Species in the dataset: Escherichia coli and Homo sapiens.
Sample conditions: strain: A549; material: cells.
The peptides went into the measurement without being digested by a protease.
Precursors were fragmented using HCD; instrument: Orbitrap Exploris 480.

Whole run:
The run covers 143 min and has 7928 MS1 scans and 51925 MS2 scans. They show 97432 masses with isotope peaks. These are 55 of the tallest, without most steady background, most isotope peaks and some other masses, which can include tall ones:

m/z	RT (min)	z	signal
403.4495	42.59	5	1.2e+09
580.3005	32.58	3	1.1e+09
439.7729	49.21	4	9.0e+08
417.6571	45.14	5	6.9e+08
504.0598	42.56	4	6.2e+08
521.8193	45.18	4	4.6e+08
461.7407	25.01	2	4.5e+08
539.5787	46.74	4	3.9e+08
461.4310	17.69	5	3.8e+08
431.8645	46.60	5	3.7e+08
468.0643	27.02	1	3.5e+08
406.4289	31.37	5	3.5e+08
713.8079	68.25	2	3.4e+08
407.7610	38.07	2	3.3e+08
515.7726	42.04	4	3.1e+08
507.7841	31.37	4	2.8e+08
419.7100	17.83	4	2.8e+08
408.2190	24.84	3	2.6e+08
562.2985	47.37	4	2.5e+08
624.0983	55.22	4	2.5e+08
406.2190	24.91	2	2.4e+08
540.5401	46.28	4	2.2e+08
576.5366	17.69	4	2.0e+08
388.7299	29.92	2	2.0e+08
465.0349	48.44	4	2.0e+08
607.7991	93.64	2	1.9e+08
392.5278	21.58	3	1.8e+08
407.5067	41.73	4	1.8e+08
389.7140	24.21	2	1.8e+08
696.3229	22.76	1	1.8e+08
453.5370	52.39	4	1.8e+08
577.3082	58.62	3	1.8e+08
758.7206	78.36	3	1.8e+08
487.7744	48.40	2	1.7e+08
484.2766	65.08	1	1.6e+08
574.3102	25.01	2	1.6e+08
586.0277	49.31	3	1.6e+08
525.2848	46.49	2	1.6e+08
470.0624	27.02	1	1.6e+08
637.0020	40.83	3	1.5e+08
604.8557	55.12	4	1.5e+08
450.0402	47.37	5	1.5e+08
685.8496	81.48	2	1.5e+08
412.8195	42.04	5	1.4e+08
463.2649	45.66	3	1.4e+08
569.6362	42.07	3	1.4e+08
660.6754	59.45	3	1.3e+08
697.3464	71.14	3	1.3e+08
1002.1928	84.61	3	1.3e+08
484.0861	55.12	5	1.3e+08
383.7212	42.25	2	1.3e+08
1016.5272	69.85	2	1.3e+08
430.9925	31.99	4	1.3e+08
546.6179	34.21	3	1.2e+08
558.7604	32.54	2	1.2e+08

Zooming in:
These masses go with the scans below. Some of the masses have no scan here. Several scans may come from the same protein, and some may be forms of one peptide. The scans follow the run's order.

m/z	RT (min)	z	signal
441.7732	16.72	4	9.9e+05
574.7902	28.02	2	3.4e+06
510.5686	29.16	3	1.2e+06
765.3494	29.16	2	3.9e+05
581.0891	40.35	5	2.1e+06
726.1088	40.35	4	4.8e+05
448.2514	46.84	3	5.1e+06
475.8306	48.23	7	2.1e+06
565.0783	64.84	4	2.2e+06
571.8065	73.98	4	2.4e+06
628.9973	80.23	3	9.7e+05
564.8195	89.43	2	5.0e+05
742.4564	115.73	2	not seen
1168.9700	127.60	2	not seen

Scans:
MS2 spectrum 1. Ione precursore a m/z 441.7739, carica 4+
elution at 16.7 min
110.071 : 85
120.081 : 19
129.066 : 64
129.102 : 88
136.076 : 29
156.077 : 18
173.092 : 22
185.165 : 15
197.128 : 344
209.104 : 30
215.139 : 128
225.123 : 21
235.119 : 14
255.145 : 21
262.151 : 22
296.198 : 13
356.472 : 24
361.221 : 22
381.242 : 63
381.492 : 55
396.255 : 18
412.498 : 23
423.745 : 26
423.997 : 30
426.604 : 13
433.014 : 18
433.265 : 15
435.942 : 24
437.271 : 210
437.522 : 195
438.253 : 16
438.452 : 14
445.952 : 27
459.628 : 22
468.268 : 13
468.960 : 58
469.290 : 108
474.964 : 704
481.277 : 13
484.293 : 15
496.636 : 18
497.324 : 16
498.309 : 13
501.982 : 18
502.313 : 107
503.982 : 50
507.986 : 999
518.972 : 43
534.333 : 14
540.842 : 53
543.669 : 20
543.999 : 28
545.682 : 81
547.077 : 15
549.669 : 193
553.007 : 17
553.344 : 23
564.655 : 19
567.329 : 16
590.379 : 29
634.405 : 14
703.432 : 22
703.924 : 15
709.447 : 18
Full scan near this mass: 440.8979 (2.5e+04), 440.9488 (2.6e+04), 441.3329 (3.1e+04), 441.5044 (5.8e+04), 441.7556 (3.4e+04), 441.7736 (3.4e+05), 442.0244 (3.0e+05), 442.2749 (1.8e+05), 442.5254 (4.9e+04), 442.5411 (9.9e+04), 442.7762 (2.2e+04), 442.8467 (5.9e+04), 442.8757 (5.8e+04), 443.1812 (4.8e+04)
Matched peaks:
255.15  y2 +HV
468.27  y4 +GR
709.45  y6 +KL
497.32  y8²⁺ +KR
540.84  y9²⁺ +S
590.38  y10²⁺ +V
445.95  y11³⁺ +R
474.96  y12³⁺ +S
356.47  y12⁴⁺
507.99  y13³⁺ +V
381.24  y13⁴⁺
545.68  y14³⁺ +I
503.98  b13³⁺
549.67  b14³⁺ +H
703.43  y12-NH3²⁺
225.12  b2-H2O
567.33  b5-H2O
215.14  a2
437.27  precursor-H2O⁴⁺
437.52  precursor-NH3⁴⁺
110.07  imm H
381.49  y13⁴⁺+i
Leading candidate: EIVSRVSKRKLGRHV [0.99]
Source protein: Ubiquitin-like modifier-activating enzyme 1 (UBA1, P22314)

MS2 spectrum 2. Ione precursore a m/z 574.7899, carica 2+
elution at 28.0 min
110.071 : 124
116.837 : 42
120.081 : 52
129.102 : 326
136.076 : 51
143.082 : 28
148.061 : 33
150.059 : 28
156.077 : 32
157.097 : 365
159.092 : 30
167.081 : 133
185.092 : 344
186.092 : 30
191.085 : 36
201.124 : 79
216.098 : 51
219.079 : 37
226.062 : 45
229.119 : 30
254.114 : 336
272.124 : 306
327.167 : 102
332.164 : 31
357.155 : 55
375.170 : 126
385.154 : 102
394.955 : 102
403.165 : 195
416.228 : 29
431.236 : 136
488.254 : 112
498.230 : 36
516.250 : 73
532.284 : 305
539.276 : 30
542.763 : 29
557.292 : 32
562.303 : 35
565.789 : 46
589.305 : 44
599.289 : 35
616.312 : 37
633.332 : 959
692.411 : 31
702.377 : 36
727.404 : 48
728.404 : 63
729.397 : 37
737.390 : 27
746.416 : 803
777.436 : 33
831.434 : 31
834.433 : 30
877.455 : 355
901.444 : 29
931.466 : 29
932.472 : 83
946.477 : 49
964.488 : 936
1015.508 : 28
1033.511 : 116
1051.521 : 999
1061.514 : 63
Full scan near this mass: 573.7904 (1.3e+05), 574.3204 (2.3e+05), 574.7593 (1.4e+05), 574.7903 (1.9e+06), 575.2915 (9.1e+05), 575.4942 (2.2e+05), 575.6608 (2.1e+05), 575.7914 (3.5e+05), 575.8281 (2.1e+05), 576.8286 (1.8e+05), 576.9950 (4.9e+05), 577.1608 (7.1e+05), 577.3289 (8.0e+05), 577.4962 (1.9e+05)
Matched peaks:
431.24  y4
532.28  y5 +T
633.33  y6 +T
746.42  y7 +L
877.46  y8 +M
964.49  y9 +S
1051.52  y10 +S
185.09  b2 +PS
272.12  b3 +S
403.17  b4 +M
516.25  b5 +L
931.47  b9
728.40  y7-H2O
946.48  y9-H2O
1033.51  y10-H2O
167.08  b2-H2O
254.11  b3-H2O
385.15  b4-H2O
599.29  b6-H2O
157.10  a2
375.17  a4
488.25  a5
565.79  precursor-H2O²⁺
191.09  int(SM-CO)
219.08  int(SM)
332.16  int(SML)
416.23  int(TTGR)
Leading candidate: PSSMLTTGRQA [0.99]
Source protein: Dual specificity protein phosphatase 12 (DUSP12, Q9UNI6)

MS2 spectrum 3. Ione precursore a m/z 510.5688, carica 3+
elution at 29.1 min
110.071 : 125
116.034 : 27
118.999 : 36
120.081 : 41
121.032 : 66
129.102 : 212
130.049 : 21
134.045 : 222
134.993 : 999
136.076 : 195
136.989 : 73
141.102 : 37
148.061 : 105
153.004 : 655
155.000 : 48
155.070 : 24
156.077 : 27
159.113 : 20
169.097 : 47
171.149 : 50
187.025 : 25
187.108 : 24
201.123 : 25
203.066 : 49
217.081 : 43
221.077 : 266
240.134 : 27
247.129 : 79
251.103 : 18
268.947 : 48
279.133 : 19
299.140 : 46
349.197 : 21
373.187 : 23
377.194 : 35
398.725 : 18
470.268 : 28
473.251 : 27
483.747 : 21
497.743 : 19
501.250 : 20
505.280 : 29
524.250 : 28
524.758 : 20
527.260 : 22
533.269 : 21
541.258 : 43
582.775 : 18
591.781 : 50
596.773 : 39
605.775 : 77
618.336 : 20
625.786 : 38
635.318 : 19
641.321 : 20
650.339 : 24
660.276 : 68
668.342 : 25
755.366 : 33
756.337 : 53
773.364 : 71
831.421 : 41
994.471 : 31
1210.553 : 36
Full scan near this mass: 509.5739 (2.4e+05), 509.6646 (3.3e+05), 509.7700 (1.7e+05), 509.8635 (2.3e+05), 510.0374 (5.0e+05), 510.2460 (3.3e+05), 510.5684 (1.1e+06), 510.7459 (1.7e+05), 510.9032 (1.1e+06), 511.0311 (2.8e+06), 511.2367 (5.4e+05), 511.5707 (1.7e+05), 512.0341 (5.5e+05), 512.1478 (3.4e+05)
Matched peaks:
134.05  y1 +D
221.08  y2 +S
169.10  b2 +PA
240.13  b3 +A
377.19  b4 +H
505.28  b5 +K
668.34  b6 +Y
831.42  b7 +Y
994.47  b8 +Y
497.74  b8²⁺
541.26  b9²⁺ +S
1210.55  b10 +E
605.78  b10²⁺
116.03  y1-H2O
203.07  y2-H2O
650.34  b6-H2O
596.77  b10-H2O²⁺
141.10  a2
349.20  a4
110.07  imm H
136.08  imm Y
Leading candidate: PAAHKYYYSEVSD [0.99]
Source protein: MIF4G domain-containing protein (MIF4GD, A9UHW6)

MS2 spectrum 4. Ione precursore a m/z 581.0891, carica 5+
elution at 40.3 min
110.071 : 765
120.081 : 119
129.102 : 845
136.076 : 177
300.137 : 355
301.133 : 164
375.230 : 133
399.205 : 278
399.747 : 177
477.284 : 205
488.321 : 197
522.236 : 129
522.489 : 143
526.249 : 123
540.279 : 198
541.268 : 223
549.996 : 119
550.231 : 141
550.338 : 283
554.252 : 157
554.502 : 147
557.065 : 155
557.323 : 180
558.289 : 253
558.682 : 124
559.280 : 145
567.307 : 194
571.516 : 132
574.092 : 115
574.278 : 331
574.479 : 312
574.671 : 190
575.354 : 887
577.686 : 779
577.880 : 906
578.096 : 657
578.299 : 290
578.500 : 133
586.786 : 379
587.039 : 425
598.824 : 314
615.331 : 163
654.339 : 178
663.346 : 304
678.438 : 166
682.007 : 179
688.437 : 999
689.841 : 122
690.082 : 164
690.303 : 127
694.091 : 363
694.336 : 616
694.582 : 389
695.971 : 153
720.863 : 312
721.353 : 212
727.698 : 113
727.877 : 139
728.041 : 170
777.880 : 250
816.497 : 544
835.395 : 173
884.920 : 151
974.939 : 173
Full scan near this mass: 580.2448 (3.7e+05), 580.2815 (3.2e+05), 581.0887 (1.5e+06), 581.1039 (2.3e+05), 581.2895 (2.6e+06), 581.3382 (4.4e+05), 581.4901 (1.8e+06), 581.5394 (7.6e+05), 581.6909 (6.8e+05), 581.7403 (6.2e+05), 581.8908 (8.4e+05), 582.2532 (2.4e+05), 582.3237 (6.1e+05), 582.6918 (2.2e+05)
Matched peaks:
488.32  y4
575.35  y5 +S
688.44  y6 +L
816.50  y7 +Q
477.28  y8²⁺ +H
598.82  y10²⁺ +NE
663.35  y11²⁺ +E
720.86  y12²⁺ +D
777.88  y13²⁺ +N
835.40  y14²⁺ +D
884.92  y15²⁺ +V
682.01  y17³⁺ +FK
727.70  y18³⁺ +H
558.29  b5
721.35  b6 +Y
526.25  b13³⁺
974.94  b16²⁺ +ENE
399.75  y7-H2O²⁺
654.34  y11-H2O²⁺
540.28  b5-H2O
541.27  b5-NH3
577.69  precursor-NH3⁵⁺
301.13  int(YH)
110.07  imm H
120.08  imm F
136.08  imm Y
Leading candidate: KADKDYHFKVDNDENEHQLSLRTV [0.99]
Source protein: Nucleophosmin (NPM1, P06748)

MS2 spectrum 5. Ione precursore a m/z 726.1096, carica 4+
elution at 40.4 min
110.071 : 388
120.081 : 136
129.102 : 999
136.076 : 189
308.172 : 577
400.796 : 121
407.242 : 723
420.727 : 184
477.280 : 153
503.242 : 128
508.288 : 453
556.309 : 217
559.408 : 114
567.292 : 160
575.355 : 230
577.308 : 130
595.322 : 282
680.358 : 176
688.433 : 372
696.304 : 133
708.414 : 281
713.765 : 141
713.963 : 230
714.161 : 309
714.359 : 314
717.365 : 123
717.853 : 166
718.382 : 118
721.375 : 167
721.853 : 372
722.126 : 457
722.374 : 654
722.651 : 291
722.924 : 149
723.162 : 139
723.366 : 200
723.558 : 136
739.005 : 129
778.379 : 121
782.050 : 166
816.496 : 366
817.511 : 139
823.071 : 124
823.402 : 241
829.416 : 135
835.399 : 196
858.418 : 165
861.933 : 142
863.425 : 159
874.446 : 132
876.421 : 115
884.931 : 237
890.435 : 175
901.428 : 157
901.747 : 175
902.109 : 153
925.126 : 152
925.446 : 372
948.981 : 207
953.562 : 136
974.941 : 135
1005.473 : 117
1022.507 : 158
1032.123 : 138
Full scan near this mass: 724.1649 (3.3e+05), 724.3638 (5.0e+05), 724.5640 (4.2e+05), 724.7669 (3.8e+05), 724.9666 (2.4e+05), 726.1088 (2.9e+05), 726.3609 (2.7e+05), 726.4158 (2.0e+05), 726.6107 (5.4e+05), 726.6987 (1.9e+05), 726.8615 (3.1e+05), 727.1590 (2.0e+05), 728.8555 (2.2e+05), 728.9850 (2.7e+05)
The same neutral mass as scan 4, at another charge and at about the same time. Recurring here: scan 4's b16²⁺, y5, y6, y7, y8²⁺, y14²⁺ and y15²⁺.
Matched peaks:
575.36  y5
688.43  y6 +L
816.50  y7 +Q
953.56  y8 +H
477.28  y8²⁺
835.40  y14²⁺
884.93  y15²⁺ +V
948.98  y16²⁺ +K
1022.51  y17²⁺ +F
782.05  y19³⁺ +YH
901.43  y22³⁺ +DKD
925.13  y23³⁺ +A
858.42  b7
1005.47  b8 +F
503.24  b8²⁺
567.29  b9²⁺ +K
974.94  b16²⁺
876.42  y15-NH3²⁺
721.85  precursor-NH3⁴⁺
110.07  imm H
120.08  imm F
136.08  imm Y
Leading candidate: KADKDYHFKVDNDENEHQLSLRTV [0.90]
Source protein: Nucleophosmin (NPM1, P06748)

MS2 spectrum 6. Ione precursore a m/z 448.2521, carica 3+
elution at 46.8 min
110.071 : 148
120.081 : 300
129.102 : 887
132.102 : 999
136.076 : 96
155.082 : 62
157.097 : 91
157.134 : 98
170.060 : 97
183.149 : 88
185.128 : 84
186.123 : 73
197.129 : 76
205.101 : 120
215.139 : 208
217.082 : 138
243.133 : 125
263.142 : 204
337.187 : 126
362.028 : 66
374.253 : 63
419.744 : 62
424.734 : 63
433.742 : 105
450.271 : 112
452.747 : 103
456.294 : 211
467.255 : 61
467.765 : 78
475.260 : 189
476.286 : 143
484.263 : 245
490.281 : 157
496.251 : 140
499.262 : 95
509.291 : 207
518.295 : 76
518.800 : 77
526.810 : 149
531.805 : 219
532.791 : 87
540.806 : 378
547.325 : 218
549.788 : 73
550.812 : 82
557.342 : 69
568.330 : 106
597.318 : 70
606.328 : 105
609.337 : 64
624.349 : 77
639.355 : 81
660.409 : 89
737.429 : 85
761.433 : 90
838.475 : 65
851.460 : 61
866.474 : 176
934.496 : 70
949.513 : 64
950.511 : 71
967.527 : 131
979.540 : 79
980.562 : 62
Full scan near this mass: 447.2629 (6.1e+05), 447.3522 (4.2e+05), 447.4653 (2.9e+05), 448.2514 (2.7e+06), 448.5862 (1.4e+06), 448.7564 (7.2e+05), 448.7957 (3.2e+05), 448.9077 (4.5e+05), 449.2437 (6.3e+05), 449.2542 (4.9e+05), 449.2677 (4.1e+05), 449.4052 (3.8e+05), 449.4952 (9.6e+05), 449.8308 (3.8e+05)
Matched peaks:
132.10  y1 +L
263.14  y2 +M
496.25  b4
624.35  b5 +K
737.43  b6 +L
866.47  b7 +E
433.74  b7²⁺
490.28  b8²⁺ +I
540.81  b9²⁺ +T
967.53  y8-NH3
484.26  y8-NH3²⁺
424.73  b7-H2O²⁺
531.81  b9-H2O²⁺
597.32  b10-H2O²⁺
838.48  a7
110.07  imm H
Leading candidate: KTEHKLEITML [0.99]
Source protein: Ubiquitin-like modifier-activating enzyme 1 (UBA1, P22314)

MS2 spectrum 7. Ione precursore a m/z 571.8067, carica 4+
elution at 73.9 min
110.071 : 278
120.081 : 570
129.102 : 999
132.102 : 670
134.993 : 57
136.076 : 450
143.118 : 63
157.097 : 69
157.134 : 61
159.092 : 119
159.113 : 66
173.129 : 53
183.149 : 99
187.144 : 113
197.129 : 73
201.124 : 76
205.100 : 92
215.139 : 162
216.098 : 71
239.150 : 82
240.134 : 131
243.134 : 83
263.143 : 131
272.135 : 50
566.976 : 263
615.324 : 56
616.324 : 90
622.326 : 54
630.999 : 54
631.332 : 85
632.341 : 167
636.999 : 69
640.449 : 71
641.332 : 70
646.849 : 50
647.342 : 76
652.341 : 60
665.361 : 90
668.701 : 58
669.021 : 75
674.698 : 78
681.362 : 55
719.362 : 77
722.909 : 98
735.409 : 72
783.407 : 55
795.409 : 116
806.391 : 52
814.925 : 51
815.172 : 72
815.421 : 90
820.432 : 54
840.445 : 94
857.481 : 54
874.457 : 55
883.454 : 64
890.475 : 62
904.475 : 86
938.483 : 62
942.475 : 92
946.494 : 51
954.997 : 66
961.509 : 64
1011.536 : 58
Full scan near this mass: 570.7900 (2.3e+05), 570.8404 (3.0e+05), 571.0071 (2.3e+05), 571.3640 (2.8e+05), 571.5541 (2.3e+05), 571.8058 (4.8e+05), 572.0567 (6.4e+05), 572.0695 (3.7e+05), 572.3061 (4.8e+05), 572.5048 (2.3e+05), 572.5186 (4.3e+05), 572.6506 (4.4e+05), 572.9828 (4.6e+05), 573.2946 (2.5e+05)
Against scan 6, the neutral mass is about 941.46 Da heavier. The peaks in common include that scan's y1 and y2. Shifted by that mass, divided by the ion's charge: scan 6's b7²⁺ to 904.48 (b14²⁺ here), b9²⁺ to 1011.54 (b16²⁺ here).
Matched peaks:
132.10  y1 +L
263.14  y2 +M
632.34  b5
795.41  b6 +Y
942.48  b7 +F
719.36  b11²⁺
783.41  b12²⁺ +K
904.48  b14²⁺ +LE
1011.54  b16²⁺ +IT
674.70  b16³⁺
239.15  b2-H2O
240.13  b2-NH3
120.08  b2-H2O²⁺
187.14  int(IT-CO)
197.13  int(IT-H2O)
215.14  int(IT)
243.13  int(LE)
110.07  imm H
136.08  imm Y
Leading candidate: KQFLDYFKTEHKLEITML [0.90]
Source protein: Ubiquitin-like modifier-activating enzyme 1 (UBA1, P22314)

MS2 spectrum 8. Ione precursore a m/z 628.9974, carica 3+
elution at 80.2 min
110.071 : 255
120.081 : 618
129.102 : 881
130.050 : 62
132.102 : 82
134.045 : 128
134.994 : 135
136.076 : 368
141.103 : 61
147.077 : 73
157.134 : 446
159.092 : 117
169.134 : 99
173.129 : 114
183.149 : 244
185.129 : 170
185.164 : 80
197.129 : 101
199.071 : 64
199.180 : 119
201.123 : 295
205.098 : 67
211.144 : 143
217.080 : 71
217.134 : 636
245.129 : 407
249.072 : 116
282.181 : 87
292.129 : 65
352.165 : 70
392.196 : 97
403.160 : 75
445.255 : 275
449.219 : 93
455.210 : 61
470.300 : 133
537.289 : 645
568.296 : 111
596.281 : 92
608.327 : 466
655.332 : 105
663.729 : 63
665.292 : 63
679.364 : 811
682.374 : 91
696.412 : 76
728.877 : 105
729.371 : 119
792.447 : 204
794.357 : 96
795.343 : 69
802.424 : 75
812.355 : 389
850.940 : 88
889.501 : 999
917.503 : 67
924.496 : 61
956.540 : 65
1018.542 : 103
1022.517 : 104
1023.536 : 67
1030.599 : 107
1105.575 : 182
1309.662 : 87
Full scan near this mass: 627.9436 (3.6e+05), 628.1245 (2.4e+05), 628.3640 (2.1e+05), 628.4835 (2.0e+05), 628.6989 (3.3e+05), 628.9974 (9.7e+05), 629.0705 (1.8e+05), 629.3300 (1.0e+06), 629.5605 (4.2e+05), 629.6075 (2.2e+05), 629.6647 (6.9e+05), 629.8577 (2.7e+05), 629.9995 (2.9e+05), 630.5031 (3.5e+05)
Matched peaks:
147.08  y1 +Q
537.29  y4 +PRH
608.33  y5 +A
679.36  y6 +A
792.45  y7 +L
889.50  y8 +P
445.26  y8²⁺
1018.54  y9 +E
1105.58  y10 +S
1309.66  y12 +GF
655.33  y12²⁺
728.88  y13²⁺ +F
185.13  b2 +AL
282.18  b3 +P
130.05  y1-NH3
157.13  a2
183.15  int(LP-CO)
199.07  int(SE-H2O)
205.10  int(FG)
211.14  int(LP)
217.08  int(SE)
217.13  int(PF-CO)
245.13  int(PF)
292.13  int(GFS)
352.17  int(FFG)
392.20  int(PFF)
449.22  int(PFFG)
110.07  imm H
120.08  imm F
Leading candidate: ALPFFGFSEPLAAPRHQ [0.99]
Source protein: Ubiquitin-like modifier-activating enzyme 1 (UBA1, P22314)

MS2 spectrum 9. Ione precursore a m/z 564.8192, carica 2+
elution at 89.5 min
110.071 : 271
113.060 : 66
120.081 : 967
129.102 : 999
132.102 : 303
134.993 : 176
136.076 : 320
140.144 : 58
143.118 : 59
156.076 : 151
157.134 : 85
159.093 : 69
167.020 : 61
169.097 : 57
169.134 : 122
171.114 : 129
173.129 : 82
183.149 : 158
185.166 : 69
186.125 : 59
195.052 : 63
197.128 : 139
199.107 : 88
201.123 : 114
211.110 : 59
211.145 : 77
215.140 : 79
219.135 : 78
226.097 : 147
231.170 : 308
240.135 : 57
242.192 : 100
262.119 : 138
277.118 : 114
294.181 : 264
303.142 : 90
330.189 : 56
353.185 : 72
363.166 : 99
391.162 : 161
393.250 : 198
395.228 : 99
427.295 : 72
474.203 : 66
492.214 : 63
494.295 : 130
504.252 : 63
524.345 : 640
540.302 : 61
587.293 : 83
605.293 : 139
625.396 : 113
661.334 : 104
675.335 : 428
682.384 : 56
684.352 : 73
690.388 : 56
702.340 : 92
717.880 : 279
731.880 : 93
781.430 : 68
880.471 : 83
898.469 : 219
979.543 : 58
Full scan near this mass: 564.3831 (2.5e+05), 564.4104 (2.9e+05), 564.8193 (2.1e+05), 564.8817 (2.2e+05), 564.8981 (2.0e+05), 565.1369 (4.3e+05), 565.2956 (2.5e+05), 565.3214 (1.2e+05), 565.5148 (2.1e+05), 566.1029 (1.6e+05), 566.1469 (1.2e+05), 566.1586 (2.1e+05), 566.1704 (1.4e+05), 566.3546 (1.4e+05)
Matched peaks:
132.10  y1 +L
231.17  y2 +V
427.30  y4 +PV
524.35  y5 +P
625.40  y6 +T
262.12  b3 +GGF
391.16  b4 +E
605.29  b6 +IT
702.34  b7 +P
898.47  b9 +PV
363.17  a4
294.18  int(PPV)
393.25  int(PPVV)
395.23  int(TPPV)
120.08  imm F
Leading candidate: GGFEITPPVVL [0.99]
Source protein: Nucleophosmin (NPM1, P06748)

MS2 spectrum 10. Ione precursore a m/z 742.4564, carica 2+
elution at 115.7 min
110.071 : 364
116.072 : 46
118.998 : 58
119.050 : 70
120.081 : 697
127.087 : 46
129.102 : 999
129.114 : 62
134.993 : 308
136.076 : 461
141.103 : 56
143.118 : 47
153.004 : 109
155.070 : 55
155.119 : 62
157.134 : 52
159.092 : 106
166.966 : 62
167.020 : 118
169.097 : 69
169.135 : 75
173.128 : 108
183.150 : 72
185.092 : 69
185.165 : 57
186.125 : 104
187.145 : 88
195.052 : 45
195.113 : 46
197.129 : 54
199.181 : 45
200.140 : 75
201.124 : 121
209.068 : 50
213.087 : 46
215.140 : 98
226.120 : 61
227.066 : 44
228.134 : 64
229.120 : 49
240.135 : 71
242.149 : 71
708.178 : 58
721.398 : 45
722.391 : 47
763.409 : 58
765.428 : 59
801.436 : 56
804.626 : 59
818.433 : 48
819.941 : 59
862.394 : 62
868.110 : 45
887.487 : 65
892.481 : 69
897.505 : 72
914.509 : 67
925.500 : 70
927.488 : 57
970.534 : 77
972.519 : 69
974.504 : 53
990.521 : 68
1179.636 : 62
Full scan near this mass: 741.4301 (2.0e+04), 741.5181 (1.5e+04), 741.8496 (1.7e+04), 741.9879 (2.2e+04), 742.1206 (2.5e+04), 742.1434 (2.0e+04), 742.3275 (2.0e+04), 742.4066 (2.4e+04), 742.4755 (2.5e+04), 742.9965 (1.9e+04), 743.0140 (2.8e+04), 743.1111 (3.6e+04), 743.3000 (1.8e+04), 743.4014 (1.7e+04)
Matched peaks: none
Leading candidate: unassigned

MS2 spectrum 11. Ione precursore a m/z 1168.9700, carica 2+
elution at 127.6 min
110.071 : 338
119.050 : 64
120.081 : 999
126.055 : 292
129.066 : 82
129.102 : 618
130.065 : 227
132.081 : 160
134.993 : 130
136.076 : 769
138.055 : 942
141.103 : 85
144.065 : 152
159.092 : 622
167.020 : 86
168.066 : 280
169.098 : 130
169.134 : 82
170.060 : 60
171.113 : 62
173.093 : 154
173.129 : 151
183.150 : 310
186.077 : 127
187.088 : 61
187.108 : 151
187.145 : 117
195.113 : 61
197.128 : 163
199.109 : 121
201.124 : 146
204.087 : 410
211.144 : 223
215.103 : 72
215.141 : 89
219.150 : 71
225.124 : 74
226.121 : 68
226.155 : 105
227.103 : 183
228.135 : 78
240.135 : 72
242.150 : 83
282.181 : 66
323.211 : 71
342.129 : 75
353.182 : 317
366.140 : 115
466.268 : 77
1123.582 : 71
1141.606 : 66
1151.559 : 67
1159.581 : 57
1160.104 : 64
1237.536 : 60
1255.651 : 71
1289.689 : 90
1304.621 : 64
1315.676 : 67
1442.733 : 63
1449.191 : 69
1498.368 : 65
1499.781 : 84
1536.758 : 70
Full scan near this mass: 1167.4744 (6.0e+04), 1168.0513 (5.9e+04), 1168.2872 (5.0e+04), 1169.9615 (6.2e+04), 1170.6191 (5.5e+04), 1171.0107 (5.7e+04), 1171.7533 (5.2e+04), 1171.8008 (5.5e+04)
Matched peaks: none
Leading candidate: no reliable match

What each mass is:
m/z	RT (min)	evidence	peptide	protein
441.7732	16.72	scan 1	EIVSRVSKRKLGRHV	UBA1
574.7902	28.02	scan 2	PSSMLTTGRQA	DUSP12
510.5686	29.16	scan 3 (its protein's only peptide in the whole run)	PAAHKYYYSEVSD	MIF4GD (rests on one peptide)
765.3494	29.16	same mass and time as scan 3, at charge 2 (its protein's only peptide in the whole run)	PAAHKYYYSEVSD	MIF4GD (rests on one peptide)
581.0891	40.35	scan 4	KADKDYHFKVDNDENEHQLSLRTV	NPM1
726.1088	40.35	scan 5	KADKDYHFKVDNDENEHQLSLRTV	NPM1
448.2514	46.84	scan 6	KTEHKLEITML	UBA1
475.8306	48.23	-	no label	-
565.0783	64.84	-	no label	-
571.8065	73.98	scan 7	KQFLDYFKTEHKLEITML	UBA1
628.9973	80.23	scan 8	ALPFFGFSEPLAAPRHQ	UBA1
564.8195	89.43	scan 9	GGFEITPPVVL	NPM1
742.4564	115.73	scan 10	no label	-
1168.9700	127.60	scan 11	no label	-

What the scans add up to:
- Scans 1, 6, 7 and 8: 4 peptides of Ubiquitin-like modifier-activating enzyme 1 (UBA1, P22314). These scans cover residues 930-946, 973-990 and 1017-1031 of its 1058 residues.
- Scans 4, 5 and 9: 2 peptides of Nucleophosmin (NPM1, P06748). These scans cover residues 24-47 and 90-100 of its 294 residues.